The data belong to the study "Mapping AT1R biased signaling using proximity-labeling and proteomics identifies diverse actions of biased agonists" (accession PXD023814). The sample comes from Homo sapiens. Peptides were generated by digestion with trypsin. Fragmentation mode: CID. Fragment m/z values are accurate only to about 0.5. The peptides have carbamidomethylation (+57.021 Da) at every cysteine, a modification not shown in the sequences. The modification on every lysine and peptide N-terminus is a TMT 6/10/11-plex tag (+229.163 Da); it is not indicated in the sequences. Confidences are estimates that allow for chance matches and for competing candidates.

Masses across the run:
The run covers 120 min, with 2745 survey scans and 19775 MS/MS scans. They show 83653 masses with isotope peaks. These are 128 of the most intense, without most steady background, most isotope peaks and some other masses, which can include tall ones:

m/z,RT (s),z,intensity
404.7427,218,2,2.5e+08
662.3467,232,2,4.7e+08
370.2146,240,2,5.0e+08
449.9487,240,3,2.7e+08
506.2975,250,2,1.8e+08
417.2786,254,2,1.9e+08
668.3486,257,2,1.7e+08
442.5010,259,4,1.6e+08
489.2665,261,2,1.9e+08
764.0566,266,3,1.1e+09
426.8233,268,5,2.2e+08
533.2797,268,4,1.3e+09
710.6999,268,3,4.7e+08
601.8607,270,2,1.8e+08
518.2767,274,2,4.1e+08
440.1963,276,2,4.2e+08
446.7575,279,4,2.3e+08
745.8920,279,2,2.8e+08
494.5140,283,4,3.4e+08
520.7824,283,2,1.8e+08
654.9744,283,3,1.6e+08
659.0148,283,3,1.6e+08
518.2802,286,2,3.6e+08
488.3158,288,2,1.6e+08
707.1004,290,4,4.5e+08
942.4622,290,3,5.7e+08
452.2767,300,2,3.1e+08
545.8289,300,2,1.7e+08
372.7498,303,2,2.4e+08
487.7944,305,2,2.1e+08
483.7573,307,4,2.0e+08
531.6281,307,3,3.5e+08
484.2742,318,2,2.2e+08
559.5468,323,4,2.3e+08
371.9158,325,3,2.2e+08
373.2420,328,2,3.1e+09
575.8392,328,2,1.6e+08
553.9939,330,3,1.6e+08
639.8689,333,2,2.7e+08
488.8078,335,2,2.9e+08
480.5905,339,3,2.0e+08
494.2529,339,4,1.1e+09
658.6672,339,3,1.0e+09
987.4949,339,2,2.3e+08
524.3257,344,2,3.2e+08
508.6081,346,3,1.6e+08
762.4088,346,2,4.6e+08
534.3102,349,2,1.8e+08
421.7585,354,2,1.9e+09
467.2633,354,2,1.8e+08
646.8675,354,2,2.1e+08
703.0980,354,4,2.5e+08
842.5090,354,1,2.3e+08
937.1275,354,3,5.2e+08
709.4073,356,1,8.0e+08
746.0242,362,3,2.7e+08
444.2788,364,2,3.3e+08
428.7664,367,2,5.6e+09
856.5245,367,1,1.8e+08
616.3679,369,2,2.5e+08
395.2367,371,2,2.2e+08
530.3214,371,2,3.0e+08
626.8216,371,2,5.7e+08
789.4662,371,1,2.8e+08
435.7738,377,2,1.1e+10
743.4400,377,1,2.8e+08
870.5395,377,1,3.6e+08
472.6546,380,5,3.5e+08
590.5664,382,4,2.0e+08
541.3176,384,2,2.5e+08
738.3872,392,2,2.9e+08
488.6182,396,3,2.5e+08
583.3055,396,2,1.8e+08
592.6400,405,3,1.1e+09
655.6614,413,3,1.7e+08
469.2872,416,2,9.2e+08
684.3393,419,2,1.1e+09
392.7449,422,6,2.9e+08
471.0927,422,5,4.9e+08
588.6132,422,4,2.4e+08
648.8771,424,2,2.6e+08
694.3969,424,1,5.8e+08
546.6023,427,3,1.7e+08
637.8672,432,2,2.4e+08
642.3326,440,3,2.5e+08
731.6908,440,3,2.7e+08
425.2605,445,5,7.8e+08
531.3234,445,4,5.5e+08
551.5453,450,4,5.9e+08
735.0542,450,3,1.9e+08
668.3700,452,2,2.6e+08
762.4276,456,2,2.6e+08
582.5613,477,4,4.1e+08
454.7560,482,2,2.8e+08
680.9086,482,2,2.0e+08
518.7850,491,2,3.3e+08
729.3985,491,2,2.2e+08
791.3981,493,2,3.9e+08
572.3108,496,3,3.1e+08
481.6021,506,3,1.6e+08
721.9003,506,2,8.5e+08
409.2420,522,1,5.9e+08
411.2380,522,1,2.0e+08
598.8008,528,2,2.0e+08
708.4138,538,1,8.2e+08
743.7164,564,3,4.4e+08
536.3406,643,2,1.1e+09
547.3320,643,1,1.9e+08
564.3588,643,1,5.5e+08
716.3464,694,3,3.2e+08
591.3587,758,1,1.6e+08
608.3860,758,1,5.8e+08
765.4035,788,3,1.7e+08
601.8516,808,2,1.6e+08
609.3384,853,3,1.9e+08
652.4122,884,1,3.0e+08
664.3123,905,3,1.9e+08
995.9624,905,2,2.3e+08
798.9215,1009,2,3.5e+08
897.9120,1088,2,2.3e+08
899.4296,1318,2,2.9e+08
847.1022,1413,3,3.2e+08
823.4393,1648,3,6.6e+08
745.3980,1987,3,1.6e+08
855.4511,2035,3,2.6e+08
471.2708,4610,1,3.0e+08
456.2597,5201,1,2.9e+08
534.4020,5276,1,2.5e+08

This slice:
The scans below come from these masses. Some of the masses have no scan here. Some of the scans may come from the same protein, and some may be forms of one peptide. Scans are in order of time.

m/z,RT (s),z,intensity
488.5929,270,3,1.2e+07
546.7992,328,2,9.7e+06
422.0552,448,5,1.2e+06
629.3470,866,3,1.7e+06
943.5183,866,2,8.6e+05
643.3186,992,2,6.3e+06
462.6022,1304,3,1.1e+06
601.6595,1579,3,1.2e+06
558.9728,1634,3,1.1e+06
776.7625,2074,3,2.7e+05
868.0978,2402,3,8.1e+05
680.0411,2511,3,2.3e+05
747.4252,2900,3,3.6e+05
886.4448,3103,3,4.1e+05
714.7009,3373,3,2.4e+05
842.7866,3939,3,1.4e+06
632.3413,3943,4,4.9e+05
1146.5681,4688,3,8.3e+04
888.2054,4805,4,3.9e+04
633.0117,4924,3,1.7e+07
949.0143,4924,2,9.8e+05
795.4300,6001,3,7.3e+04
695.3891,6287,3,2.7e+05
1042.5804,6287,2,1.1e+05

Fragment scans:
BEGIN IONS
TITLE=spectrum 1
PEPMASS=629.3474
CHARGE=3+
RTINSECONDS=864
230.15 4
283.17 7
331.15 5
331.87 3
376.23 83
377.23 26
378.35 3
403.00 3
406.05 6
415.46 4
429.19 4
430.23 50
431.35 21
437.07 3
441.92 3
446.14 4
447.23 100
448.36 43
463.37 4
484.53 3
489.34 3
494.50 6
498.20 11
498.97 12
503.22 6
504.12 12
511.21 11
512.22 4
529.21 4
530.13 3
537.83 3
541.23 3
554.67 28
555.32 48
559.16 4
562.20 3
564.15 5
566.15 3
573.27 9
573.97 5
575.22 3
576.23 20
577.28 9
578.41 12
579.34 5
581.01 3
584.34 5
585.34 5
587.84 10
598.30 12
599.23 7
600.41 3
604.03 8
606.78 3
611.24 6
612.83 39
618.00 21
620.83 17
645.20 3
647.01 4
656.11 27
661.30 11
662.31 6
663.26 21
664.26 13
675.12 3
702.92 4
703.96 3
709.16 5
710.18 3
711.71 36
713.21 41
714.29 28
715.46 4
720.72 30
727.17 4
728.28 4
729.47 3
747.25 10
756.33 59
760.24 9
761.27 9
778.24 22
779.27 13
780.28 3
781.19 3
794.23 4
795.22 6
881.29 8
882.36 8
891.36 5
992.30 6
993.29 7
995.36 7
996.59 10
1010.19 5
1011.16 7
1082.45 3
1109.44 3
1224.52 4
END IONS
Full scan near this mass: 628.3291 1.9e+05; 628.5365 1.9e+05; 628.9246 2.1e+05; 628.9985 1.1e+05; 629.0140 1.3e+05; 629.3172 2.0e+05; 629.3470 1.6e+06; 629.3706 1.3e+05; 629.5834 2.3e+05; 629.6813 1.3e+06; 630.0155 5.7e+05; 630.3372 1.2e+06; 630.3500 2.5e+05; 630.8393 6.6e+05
Interpreted peaks: 447.23: y2; 376.23: y1; 756.33: b13(2+); 430.23: b2; 713.21: b5; 612.83: b10(2+); 554.67: b9(2+); 656.11: b11(2+); 377.23: y1+i; 778.24: y5; 663.26: y4; 576.23: y3; 779.27: y5+i; 578.41: y9-H2O(2+); 598.30: b4; 498.20: b8(2+); 761.27: y5-NH3; 760.24: y5-H2O; 577.28: y3+i; 995.36: b8; 503.22: y7(2+); 891.36: y6; 429.19: y2-H2O
Proposed sequence: SIPADPANLDSEAK, probability 99%

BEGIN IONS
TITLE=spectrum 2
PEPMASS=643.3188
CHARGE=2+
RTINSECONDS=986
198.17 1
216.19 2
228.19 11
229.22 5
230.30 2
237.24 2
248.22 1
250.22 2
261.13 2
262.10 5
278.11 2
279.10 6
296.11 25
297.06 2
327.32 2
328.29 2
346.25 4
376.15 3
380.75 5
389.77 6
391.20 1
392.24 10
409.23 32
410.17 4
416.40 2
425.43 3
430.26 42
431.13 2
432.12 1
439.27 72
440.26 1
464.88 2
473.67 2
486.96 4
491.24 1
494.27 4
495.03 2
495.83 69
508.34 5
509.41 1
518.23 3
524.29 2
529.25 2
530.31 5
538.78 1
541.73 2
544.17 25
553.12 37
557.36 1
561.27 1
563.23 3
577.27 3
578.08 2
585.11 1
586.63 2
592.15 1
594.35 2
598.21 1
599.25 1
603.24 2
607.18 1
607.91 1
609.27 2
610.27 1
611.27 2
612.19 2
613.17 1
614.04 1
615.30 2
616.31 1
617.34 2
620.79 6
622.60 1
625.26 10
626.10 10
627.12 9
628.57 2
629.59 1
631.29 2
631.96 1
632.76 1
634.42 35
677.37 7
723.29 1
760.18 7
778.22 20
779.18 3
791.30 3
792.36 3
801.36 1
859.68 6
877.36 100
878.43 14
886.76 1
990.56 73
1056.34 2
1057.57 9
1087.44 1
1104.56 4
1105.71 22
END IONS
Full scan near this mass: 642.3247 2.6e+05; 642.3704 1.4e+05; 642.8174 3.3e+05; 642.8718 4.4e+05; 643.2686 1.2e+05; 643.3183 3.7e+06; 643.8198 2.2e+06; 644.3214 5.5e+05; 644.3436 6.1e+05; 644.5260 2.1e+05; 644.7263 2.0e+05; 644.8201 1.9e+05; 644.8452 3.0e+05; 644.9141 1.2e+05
Interpreted peaks: 877.36: b6; 990.56: b7; 634.42: precursor-H2O(2+); 409.23: y3; 296.11: y2; 778.22: b5; 878.43: b6+i; 392.24: y3-NH3; 677.37: b4; 279.10: y2-NH3; 508.34: y4; 410.17: y3+i; 1104.56: b8; 563.23: b3; 779.18: b5+i; 278.11: y2-H2O; 609.27: y5; 509.41: y4+i
Proposed sequence: SDMNTVLNY, probability 99%

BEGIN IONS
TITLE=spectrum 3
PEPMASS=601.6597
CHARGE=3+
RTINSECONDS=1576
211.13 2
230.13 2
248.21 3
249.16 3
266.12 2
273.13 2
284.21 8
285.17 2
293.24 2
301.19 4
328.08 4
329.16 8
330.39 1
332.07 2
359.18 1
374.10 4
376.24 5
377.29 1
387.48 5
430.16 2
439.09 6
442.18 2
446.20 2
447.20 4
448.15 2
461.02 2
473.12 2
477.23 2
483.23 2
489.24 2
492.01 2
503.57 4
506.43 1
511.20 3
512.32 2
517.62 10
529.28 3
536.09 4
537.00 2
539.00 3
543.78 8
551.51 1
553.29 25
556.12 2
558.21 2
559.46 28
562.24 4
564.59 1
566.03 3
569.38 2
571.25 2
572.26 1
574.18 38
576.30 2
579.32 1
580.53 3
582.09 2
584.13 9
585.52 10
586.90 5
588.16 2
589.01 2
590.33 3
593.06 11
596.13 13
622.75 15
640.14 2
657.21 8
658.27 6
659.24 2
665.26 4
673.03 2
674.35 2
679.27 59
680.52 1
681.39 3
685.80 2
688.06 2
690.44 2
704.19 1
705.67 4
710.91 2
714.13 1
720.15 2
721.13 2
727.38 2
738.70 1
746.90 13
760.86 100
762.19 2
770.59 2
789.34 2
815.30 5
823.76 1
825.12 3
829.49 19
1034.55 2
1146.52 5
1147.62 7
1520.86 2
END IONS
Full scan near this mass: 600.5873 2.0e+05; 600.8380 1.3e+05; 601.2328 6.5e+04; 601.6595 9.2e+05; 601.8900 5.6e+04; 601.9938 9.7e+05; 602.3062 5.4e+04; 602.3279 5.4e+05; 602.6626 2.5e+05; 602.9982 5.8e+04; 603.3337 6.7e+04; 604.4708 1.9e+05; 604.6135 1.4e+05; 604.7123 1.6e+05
Interpreted peaks: 760.86: b10(2+); 679.27: b9(2+); 574.18: b7(2+); 553.29: b11(3+); 622.75: b8(2+); 517.62: b6(2+); 284.21: y2; 329.16: y5(2+); 657.21: y5; 1146.52: b7; 447.20: y3; 580.53: y9(2+); 266.12: y2-H2O; 448.15: y3+i
Proposed sequence: EREEFLIPIYHQ, probability 99%

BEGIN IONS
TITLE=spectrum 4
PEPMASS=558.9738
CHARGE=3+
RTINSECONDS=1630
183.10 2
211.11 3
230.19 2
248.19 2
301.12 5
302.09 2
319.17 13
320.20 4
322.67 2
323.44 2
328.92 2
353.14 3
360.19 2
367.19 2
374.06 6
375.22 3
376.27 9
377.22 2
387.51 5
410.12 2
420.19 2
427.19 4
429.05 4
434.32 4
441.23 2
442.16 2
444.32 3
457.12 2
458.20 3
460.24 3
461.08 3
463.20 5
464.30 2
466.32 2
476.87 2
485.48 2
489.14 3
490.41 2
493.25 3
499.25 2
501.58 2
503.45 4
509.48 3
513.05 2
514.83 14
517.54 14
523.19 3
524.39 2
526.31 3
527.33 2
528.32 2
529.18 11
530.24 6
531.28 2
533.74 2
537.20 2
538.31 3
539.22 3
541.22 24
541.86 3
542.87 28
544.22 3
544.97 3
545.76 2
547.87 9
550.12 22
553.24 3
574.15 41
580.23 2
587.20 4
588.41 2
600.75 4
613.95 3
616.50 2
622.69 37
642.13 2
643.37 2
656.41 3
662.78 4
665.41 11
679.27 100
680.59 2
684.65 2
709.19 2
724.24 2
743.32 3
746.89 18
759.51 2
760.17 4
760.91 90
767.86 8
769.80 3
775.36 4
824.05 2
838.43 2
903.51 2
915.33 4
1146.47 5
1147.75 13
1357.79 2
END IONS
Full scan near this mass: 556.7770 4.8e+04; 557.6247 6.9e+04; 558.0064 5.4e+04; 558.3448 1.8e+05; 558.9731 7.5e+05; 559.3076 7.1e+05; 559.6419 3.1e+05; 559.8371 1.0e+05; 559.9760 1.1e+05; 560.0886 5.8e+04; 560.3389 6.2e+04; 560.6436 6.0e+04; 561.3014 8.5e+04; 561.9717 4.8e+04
Relative to scan 3, the neutral mass is about 128.06 Da lighter. Recurring here: scan 3's b6(2+), b7, b7(2+), b8(2+), b9(2+) and b10(2+). Moved by the same mass: scan 3's y3 to 319.17 (y2 here), y5 to 529.18 (y4 here).
Interpreted peaks: 679.27: b9(2+); 760.91: b10(2+); 574.15: b7(2+); 622.69: b8(2+); 517.54: b6(2+); 319.17: y2; 529.18: y4; 1146.47: b7; 642.13: y5
Proposed sequence: EREEFLIPIYH, probability 99%

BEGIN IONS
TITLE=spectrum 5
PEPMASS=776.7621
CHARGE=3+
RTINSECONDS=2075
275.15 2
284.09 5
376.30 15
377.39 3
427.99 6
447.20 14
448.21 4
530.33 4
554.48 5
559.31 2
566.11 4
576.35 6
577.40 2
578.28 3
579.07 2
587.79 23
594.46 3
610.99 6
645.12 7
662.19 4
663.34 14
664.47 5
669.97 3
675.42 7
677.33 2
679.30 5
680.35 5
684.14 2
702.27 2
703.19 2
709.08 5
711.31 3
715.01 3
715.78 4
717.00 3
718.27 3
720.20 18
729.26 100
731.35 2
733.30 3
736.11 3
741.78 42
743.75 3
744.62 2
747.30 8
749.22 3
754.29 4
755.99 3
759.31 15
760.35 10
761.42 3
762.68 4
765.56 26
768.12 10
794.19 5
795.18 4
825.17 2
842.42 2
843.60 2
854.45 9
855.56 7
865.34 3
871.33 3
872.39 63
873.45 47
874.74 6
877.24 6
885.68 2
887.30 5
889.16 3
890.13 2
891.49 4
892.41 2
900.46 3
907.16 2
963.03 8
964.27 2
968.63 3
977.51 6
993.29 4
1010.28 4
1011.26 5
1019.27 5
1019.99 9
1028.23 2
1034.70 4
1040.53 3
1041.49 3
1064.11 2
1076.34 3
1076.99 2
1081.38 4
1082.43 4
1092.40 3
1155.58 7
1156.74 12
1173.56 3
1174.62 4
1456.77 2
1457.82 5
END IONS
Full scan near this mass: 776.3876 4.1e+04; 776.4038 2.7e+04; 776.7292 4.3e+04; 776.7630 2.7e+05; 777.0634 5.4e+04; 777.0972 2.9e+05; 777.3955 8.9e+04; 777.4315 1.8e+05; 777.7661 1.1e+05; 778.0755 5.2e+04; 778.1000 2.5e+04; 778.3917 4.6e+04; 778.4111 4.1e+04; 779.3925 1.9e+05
Relative to scan 1, the neutral mass is about 442.24 Da heavier. The peaks in common include that scan's y1, y2, y3, y4 and y6. Moved by the same mass: scan 1's b2 to 872.39 (b6 here), b4 to 1040.53 (b8 here), b5 to 1155.58 (b9 here).
Interpreted peaks: 729.26: y12(2+); 872.39: b6; 587.79: y9(2+); 720.20: y12-NH3(2+) or y12-H2O(2+); 376.30: y1; 759.31: b5; 447.20: y2; 663.34: y4; 854.45: b6-H2O; 1155.58: b9; 576.35: y3; 680.35: y11(2+); 664.47: y4+i; 891.49: y6; 448.21: y2+i; 1040.53: b8; 1041.49: b8+i; 1173.56: y9; 377.39: y1+i; 892.41: y6+i; 577.40: y3+i
Proposed sequence: TVELSIPADPANLDSEAK, probability 99%

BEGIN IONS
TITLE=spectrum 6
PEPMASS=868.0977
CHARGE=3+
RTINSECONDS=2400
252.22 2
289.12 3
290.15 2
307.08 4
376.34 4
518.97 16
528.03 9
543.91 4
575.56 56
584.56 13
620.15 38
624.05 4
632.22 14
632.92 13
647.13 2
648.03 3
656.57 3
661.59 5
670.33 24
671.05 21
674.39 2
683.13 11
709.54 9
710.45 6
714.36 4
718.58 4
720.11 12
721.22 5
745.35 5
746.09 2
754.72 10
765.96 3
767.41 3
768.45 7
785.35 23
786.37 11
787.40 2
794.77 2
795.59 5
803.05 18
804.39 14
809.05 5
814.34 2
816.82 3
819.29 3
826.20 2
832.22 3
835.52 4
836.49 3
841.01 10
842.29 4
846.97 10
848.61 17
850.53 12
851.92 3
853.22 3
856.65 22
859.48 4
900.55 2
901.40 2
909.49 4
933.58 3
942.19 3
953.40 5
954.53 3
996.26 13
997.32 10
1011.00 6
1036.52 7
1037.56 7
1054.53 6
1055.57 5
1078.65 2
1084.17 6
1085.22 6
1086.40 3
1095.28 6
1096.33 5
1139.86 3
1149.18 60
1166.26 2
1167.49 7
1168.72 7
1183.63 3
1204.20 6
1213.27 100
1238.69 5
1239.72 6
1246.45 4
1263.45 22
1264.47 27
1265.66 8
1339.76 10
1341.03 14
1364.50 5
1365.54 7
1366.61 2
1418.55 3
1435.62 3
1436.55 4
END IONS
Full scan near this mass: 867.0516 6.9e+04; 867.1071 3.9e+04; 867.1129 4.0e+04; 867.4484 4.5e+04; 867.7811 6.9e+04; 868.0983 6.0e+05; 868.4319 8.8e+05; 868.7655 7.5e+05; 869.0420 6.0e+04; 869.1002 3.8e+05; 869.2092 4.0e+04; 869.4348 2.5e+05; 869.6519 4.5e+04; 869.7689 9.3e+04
Interpreted peaks: 620.15: b10(2+); 670.33: b11(2+); 785.35: b5; 1263.45: y10; 804.39: b14(2+); 632.22: y10(2+); 996.26: y7; 720.11: y5; 683.13: y11(2+); 786.37: b5+i; 997.32: y7+i; 1339.76: b11; 754.72: b13(2+); 1036.52: b8-H2O; 1095.28: y8; 1054.53: b8; 1084.17: b18(2+); 721.22: y5+i; 953.40: b7; 1364.50: y11; 1096.33: y8+i; 1238.69: b10; 909.49: y16(2+); 307.08: y2; 714.36: b4; 1435.62: y12; 954.53: b7+i; 832.22: y6-NH3; 767.41: b5-H2O
Proposed sequence: IIEEAPATIATPAVFEHM[Oxidation]EQC, probability 98%

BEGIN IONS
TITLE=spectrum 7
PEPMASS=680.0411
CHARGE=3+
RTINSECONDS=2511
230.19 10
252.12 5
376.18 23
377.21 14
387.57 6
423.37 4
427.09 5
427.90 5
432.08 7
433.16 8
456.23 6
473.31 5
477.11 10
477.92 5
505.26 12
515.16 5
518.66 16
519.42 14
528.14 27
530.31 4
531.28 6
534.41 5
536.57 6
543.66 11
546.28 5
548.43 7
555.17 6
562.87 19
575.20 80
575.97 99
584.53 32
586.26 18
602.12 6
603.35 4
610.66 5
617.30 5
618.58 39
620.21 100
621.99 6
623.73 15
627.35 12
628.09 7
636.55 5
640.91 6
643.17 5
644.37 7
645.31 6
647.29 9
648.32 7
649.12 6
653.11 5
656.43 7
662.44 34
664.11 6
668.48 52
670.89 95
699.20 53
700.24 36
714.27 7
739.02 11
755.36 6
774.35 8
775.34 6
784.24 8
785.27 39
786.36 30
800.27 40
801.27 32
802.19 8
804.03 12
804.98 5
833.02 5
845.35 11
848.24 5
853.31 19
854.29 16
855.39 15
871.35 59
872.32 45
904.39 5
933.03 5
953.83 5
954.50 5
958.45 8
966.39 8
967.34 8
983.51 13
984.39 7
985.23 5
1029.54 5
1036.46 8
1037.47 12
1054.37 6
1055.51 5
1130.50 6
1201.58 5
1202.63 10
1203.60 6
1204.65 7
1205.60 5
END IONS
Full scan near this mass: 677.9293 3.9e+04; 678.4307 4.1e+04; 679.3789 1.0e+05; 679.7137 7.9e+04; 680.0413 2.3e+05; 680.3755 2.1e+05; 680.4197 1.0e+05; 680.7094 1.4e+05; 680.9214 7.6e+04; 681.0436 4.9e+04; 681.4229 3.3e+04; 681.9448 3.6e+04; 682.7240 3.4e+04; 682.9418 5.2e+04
Against scan 6, the neutral mass is about 564.17 Da lighter. Shared peaks include scan 6's b4, b5, b8, b10(2+) and b14(2+). Moved by the same mass: that scan's y7 to 432.08 (y3 here), y8 to 531.28 (y4 here), y10 to 699.20 (y6 here), y11 to 800.27 (y7 here), y12 to 871.35 (y8 here).
Interpreted peaks: 620.21: b10(2+); 670.89: b11(2+); 575.20: b9-H2O(2+); 871.35: y8; 699.20: y6; 800.27: y7; 785.27: b5; 584.53: b9(2+); 528.14: b8(2+); 853.31: y8-H2O; 518.66: b8-H2O(2+); 804.03: b14(2+); 627.35: y12(2+); 543.66: y10(2+); 432.08: y3; 714.27: b4; 602.12: y5; 531.28: y4; 1054.37: b8; 456.23: b2
Proposed sequence: IIEEAPATIATPAVFEH, probability 99%

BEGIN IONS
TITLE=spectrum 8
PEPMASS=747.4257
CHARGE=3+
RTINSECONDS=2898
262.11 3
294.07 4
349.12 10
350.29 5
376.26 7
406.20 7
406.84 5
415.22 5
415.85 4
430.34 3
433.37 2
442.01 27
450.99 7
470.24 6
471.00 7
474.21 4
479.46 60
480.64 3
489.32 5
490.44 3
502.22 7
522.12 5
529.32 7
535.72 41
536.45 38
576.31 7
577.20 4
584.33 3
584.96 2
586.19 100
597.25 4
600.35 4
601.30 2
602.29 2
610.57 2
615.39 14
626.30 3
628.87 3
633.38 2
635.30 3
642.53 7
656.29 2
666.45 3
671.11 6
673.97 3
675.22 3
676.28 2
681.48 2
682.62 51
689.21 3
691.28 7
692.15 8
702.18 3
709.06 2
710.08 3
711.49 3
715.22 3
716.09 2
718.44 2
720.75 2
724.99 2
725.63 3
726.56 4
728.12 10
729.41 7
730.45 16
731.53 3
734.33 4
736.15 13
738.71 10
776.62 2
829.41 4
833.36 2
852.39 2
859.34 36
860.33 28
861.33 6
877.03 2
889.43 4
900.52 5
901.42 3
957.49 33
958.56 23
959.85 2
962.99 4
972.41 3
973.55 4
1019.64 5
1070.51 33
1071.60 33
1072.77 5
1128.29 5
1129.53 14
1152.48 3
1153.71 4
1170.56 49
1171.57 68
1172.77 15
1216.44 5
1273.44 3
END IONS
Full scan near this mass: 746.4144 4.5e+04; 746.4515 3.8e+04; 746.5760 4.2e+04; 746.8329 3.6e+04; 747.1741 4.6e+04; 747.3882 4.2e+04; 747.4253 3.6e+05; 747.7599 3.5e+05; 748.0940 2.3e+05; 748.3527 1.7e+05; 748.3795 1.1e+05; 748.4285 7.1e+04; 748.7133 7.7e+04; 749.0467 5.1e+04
Interpreted peaks: 586.19: y11(2+); 682.62: b12-H2O(2+); 1170.56: y11; 535.72: b9(2+); 859.34: y8; 1070.51: b9; 957.49: b8; 958.56: b8+i; 529.32: b3; 576.31: y6; 900.52: b7; 600.35: b4; 829.41: b6; 901.42: b7+i; 972.41: y9; 601.30: b4+i
Proposed sequence: SIVAQTAGIPTLPWSGSGLR, probability 99%

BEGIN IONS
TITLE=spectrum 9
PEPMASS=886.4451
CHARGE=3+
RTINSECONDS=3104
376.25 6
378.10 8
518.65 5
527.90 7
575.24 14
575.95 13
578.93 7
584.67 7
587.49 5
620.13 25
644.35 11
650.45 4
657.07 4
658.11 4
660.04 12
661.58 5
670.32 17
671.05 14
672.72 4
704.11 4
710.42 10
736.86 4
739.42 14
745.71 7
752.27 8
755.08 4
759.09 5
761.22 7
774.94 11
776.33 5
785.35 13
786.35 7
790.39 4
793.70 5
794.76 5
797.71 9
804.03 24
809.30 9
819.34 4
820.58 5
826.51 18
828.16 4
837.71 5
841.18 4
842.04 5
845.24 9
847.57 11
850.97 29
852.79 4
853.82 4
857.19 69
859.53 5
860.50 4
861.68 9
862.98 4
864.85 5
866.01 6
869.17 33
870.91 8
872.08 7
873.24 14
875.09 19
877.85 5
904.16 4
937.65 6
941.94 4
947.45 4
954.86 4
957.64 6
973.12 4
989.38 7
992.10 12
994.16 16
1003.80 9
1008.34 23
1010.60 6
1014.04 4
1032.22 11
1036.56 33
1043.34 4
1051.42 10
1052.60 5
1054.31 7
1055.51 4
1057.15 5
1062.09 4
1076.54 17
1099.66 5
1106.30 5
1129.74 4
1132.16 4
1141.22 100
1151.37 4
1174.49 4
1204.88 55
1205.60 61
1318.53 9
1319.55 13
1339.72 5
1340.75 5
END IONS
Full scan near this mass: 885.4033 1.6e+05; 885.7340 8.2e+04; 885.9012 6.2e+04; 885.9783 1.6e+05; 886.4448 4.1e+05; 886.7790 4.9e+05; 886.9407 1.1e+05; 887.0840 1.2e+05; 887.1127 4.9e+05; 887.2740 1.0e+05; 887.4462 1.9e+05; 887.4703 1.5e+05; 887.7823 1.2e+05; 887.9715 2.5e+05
Against scan 7, the neutral mass is about 619.21 Da heavier. Recurring here: scan 7's b5 and b14(2+). Shifted by that mass: scan 7's y3 to 1051.42 (y8 here), y6 to 1318.53 (y11 here).
Interpreted peaks: 1204.88: b20(2+); 1036.56: b8-H2O or y19(2+); 620.13: y5-H2O or b10(2+); 804.03: b14(2+); 1076.54: b18(2+); 670.32: b11(2+); 575.95: y9(2+); 785.35: b5; 660.04: y11(2+); 710.42: y12(2+); 1051.42: y8; 1318.53: y11; 378.10: y3; 786.35: b5+i; 1010.60: b17(2+); 1339.72: b11; 1052.60: y8+i; 1340.75: b11+i
Proposed sequence: IIEEAPATIATPAVFEHMEQCA, probability 99%

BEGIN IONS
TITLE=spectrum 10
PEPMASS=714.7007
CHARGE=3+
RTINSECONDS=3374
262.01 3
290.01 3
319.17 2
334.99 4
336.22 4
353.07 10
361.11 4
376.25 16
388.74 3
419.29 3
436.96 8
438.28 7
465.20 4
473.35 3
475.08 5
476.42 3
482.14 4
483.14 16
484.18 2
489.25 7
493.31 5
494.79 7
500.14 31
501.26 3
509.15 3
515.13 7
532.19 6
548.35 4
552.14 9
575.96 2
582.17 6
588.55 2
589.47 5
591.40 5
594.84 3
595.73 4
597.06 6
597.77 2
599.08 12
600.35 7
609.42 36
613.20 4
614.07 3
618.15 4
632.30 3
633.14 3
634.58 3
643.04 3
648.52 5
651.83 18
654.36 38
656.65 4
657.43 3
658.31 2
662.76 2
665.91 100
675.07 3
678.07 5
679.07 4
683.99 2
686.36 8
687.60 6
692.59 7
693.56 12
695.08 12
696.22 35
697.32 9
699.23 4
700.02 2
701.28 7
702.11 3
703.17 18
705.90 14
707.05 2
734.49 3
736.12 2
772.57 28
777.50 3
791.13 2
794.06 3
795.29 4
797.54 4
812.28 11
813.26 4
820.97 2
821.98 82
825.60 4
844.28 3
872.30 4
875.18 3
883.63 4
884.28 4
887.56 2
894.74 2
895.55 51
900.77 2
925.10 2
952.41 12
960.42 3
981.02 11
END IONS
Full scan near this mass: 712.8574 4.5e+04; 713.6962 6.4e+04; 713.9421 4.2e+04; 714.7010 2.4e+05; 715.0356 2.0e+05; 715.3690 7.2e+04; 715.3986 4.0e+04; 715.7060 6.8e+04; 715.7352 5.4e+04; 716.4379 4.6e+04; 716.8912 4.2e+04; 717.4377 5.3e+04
Interpreted peaks: 665.91: b9(2+); 821.98: b12(2+); 895.55: b13(2+); 609.42: b8(2+); 696.22: y6-NH3; 500.14: y4; 772.57: b11(2+); 483.14: y4-NH3; 695.08: y6-H2O; 952.41: b14(2+); 599.08: y5; 981.02: b15(2+); 812.28: y7; 353.07: y3; 697.32: y6-NH3+i; 552.14: b7(2+); 813.26: y7+i; 501.26: y4+i; 484.18: y4-NH3+i
Proposed sequence: VFHYVLDNLVNVM[Oxidation]NGY, probability 99%

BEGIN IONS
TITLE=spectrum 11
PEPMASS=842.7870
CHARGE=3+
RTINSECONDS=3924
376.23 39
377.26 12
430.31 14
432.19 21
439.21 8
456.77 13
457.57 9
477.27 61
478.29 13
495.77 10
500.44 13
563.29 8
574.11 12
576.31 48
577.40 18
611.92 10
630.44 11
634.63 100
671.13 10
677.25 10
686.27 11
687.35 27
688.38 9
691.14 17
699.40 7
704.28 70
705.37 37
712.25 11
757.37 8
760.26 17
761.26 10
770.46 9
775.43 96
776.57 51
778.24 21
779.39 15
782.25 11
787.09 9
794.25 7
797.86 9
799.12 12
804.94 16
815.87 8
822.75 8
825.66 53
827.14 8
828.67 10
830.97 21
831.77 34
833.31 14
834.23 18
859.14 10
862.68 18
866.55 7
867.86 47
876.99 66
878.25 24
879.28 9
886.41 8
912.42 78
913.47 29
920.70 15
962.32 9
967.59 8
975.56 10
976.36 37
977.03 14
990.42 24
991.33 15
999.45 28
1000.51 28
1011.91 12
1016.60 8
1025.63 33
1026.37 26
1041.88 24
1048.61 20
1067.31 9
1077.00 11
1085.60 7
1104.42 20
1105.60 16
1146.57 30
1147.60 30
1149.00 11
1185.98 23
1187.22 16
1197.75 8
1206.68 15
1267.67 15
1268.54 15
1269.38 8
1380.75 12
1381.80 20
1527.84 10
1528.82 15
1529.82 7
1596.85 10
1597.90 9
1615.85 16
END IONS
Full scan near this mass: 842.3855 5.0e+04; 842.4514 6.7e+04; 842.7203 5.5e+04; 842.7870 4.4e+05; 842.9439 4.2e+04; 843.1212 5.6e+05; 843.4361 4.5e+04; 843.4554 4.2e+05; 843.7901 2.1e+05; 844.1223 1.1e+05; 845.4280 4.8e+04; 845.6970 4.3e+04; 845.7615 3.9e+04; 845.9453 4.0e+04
Against scan 2, the neutral mass is about 1240.72 Da heavier. The peaks in common include that scan's b3, b4, b5, b7 and b8.
Interpreted peaks: 634.63: b9(2+); 775.43: y5; 912.42: y6; 704.28: y4; 477.27: y2; 825.66: y12(2+); 776.57: y5+i; 576.31: y3; 867.86: b13-H2O(2+) or b13-NH3(2+); 376.23: y1; 705.37: y4+i; 976.36: b15(2+); 1025.63: b16(2+); 1146.57: y8; 913.47: y6+i; 999.45: y7; 687.35: y4-NH3; 990.42: b7; 778.24: b5; 432.19: b2; 1104.42: b8; 577.40: y3+i; 760.26: b5-H2O; 991.33: b7+i; 1267.67: b9; 1268.54: b9+i; 456.77: y6(2+); 478.29: y2+i; 500.44: y7(2+); 377.26: y1+i; 1380.75: b10; 630.44: y9(2+); 677.25: b4; 1527.84: b11; 688.38: y4-NH3+i; 757.37: y5-H2O; 563.29: b3; 1016.60: b16-H2O(2+)
Proposed sequence: SDMNTVLNYIFSHAQVTK, probability 99%

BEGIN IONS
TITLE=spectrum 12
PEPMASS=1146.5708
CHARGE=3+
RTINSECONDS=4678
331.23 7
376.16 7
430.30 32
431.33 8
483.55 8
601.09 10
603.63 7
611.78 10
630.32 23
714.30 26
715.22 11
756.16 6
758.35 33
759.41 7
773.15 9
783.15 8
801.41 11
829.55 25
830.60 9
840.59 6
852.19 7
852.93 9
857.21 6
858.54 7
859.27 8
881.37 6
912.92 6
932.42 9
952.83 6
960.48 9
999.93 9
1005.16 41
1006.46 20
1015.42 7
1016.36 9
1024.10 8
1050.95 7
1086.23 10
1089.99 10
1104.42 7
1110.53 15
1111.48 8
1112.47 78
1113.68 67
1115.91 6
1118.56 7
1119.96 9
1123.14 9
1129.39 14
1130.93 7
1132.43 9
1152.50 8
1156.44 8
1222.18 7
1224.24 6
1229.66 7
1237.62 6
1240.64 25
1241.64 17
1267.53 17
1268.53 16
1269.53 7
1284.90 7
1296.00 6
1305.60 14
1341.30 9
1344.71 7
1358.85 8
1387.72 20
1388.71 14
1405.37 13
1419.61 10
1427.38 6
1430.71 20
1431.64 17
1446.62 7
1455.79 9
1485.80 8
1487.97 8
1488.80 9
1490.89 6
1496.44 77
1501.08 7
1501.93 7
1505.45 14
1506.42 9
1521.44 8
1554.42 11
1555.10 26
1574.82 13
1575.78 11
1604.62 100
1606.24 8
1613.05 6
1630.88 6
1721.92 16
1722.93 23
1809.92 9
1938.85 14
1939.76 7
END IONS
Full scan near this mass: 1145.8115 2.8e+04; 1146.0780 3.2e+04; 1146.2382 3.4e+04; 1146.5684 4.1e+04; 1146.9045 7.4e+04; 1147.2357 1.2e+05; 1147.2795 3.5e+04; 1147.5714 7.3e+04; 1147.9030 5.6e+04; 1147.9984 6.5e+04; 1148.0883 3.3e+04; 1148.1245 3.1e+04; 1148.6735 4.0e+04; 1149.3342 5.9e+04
Interpreted peaks: 1112.47: y10; 758.35: y7; 430.30: y4; 714.30: b4; 829.55: y8; 1240.64: y11; 630.32: y6; 1430.71: b10; 1387.72: y12; 1267.53: b9; 1241.64: y11+i; 1431.64: b10+i; 1268.53: b9+i; 1721.92: b13; 1305.60: b20(2+); 1388.71: y12+i; 1574.82: b12; 715.22: b4+i; 801.41: b5; 1575.78: b12+i; 1554.42: b25(2+); 1419.61: y25(2+); 601.09: b3; 1086.23: y19(2+); 830.60: y8+i; 932.42: y16(2+); 960.48: b15-H2O(2+); 1152.50: b8; 431.33: y4+i; 859.27: y15(2+); 858.54: b6; 759.41: y7+i; 1015.42: y9; 331.23: y3; 1296.00: b20-H2O(2+)
Proposed sequence: GQWLSGFFDYGSFSEIM[Oxidation]QPWAQTVVVGR, probability 99%

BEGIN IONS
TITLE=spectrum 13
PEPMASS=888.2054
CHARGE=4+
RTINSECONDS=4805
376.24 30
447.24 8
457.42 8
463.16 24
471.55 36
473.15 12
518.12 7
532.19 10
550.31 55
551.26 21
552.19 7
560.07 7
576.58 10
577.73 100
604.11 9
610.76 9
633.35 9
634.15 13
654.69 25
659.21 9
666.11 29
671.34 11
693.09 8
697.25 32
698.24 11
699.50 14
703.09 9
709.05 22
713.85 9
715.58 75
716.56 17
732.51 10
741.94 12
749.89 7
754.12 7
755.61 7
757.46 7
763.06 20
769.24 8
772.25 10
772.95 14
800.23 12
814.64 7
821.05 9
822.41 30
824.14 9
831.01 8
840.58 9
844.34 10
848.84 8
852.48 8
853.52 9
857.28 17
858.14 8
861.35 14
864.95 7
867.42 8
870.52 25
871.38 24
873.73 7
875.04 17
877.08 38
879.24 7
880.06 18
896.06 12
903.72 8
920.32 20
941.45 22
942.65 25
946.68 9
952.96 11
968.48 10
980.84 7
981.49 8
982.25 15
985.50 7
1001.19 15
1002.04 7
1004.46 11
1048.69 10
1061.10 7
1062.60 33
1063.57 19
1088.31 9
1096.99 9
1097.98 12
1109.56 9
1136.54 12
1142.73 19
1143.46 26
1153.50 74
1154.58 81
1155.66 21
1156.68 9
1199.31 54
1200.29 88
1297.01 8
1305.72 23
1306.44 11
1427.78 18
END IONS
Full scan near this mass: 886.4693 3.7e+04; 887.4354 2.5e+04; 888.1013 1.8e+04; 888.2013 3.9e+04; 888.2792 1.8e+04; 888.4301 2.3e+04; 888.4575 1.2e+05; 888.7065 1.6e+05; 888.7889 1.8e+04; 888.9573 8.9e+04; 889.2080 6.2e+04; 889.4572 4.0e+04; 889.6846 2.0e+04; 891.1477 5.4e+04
Interpreted peaks: 577.73: y8(2+); 715.58: b10(2+); 1153.50: y8; 550.31: y3; 1199.31: b18(2+); 1062.60: b16(2+); 697.25: y4; 376.24: y1; 463.16: y2; 941.45: y6; 551.26: y3+i; 1142.73: b17(2+); 1136.54: y8-NH3; 952.96: b14(2+); 698.24: y4+i; 844.34: y5; 713.85: y10(2+); 1061.10: y16(2+); 980.84: b15(2+)
Proposed sequence: VFHYVLDNLVNVM[Oxidation]NGYCLPDPFFSSK, probability 99%

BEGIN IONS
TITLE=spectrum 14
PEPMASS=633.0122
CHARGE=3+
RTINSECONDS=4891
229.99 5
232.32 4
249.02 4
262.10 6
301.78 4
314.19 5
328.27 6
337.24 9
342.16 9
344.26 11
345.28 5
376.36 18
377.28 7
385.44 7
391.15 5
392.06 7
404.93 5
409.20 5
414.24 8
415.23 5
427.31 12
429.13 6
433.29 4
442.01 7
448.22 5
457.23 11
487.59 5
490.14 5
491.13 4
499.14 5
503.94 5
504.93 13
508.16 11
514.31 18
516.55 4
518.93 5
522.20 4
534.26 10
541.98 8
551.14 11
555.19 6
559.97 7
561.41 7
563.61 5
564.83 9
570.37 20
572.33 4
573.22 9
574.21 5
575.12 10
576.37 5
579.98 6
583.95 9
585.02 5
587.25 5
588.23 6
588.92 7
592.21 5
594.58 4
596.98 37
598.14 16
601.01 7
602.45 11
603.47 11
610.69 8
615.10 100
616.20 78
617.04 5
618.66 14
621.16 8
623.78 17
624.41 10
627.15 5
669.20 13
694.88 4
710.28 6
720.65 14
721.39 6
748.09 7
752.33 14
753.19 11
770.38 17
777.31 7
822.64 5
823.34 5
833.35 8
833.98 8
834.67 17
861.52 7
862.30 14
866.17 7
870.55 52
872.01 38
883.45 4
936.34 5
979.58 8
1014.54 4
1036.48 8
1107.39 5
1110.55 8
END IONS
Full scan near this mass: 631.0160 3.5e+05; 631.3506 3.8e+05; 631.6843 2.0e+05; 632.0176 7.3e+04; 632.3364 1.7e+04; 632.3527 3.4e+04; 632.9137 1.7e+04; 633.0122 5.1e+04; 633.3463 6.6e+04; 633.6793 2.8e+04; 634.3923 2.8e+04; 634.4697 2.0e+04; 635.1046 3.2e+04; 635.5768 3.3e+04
Interpreted peaks: 615.10: y10(2+) or y5-H2O; 570.37: b3; 623.78: b9-H2O(2+); 770.38: b5 or y6; 862.30: b13(2+); 752.33: b5-H2O or y6-H2O; 720.65: y12(2+); 669.20: b4; 457.23: b2; 508.16: b7(2+); 344.26: b1; 833.35: b12(2+); 392.06: y3; 1014.54: b7
Proposed sequence: NLLVTMLIDQLCGR and a sodium ion in place of a proton (+21.982 Da), position not fixed by the fragments, probability 90%

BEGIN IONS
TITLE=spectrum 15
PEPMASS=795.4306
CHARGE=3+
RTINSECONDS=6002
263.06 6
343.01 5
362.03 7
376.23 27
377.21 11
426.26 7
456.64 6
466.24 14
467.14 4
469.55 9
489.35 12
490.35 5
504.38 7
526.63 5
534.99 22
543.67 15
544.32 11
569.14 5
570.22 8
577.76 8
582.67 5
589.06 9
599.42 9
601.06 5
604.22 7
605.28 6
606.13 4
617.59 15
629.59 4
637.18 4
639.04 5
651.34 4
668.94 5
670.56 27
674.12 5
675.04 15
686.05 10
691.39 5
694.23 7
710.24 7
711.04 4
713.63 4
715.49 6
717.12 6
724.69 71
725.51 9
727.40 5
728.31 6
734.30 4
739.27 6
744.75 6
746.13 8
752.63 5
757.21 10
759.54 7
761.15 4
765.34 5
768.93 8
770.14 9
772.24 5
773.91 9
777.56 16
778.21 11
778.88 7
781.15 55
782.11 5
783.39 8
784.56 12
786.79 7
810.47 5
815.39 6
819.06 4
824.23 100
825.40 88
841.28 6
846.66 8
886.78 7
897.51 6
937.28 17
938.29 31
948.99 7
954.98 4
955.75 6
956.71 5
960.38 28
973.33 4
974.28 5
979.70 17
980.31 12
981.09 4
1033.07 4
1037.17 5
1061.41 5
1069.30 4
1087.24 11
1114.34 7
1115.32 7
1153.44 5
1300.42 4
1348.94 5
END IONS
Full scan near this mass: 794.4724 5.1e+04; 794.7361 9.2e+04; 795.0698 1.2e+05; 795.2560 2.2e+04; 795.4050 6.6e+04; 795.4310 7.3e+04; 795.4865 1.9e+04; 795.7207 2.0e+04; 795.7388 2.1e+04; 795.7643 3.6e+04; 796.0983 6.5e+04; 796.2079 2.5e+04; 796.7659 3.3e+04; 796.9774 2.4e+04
Interpreted peaks: 824.23: y6; 724.69: b11(2+); 781.15: b12(2+); 960.38: b15(2+); 937.28: y7; 617.59: b9(2+); 675.04: b10(2+); 466.24: y3; 343.01: b1; 467.14: y3+i; 973.33: b7
Proposed sequence: LILSETSIFDVLPNFFYH, probability 90%

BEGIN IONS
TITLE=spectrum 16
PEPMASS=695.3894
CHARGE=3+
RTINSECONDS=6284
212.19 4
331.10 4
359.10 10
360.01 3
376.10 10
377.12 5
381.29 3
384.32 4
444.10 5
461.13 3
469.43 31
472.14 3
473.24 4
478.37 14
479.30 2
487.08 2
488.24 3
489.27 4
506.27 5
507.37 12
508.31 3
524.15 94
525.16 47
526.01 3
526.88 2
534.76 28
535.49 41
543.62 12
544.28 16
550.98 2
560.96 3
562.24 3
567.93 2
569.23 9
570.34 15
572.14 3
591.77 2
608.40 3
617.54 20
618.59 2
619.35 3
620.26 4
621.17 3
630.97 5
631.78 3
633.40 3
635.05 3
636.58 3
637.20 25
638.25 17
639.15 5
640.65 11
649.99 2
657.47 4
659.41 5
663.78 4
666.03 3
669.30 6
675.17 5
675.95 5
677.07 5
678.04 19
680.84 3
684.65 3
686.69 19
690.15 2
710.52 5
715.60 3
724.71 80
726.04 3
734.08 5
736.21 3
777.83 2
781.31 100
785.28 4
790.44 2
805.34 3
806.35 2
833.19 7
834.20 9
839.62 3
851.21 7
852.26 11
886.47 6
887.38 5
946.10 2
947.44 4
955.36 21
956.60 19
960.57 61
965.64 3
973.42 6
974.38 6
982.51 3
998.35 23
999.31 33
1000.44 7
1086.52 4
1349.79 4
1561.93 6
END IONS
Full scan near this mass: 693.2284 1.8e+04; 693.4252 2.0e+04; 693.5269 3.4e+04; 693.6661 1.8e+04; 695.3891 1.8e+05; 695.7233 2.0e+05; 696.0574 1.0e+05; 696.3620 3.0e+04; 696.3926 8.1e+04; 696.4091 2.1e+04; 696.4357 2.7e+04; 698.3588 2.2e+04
Relative to scan 15, the neutral mass is about 300.12 Da lighter. Recurring here: that scan's b7, b9(2+), b11(2+) and b12(2+). Shifted by that mass: scan 15's y6 to 524.15 (y4 here), y7 to 637.20 (y5 here).
Interpreted peaks: 781.31: b12(2+); 524.15: y4; 724.71: b11(2+); 534.76: b8-H2O(2+); 637.20: y5; 998.35: y8; 955.36: b7-H2O; 617.54: b9(2+); 544.28: b8(2+); 834.20: y7-NH3; 569.23: b3; 851.21: y7; 973.42: b7; 785.28: b5; 1086.52: b8; 620.26: y5-NH3; 736.21: y6
Proposed sequence: LILSETSIFDVLPNFF, probability 99%

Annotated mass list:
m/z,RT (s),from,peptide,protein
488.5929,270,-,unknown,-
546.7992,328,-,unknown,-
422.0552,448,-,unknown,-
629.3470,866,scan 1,SIPADPANLDSEAK,ACACA
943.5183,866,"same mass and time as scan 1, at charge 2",SIPADPANLDSEAK,ACACA
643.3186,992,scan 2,SDMNTVLNY,ACACA
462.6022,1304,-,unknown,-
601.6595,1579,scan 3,EREEFLIPIYHQ,ACACA
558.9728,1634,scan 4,EREEFLIPIYH,ACACA
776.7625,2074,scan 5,TVELSIPADPANLDSEAK,ACACA
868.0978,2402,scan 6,IIEEAPATIATPAVFEHM[Oxidation]EQC,ACACA
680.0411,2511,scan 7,IIEEAPATIATPAVFEH,ACACA
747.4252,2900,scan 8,SIVAQTAGIPTLPWSGSGLR,ACACA
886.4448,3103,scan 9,IIEEAPATIATPAVFEHMEQCA,ACACA
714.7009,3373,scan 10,VFHYVLDNLVNVM[Oxidation]NGY,ACACA
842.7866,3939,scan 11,SDMNTVLNYIFSHAQVTK,ACACA
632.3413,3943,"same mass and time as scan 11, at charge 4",SDMNTVLNYIFSHAQVTK,ACACA
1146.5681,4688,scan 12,GQWLSGFFDYGSFSEIM[Oxidation]QPWAQTVVVGR,ACACA
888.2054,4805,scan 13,VFHYVLDNLVNVM[Oxidation]NGYCLPDPFFSSK,ACACA
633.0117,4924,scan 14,"NLLVTMLIDQLCGR plus a sodium ion in place of a proton (+21.982 Da), site not determined",ACACA
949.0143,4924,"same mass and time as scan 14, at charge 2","NLLVTMLIDQLCGR, carrying a sodium ion in place of a proton (+21.982 Da) at an undetermined site",ACACA
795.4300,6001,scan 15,LILSETSIFDVLPNFFYH,ACACA
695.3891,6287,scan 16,LILSETSIFDVLPNFF,ACACA
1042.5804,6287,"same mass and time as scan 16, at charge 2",LILSETSIFDVLPNFF,ACACA

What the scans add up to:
- Scans 1, 2, 3, 4, 5, 6, 7, 8, 9, 10, 11, 12, 13, 14, 15 and 16: 16 peptides of Acetyl-CoA carboxylase 1 (ACACA, Q13085). These scans cover residues 247-266, 387-408, 852-877, 1019-1036, 1038-1051, 1123-1140, 1948-1975, 1992-2009 and 2170-2181 of its 2346 residues.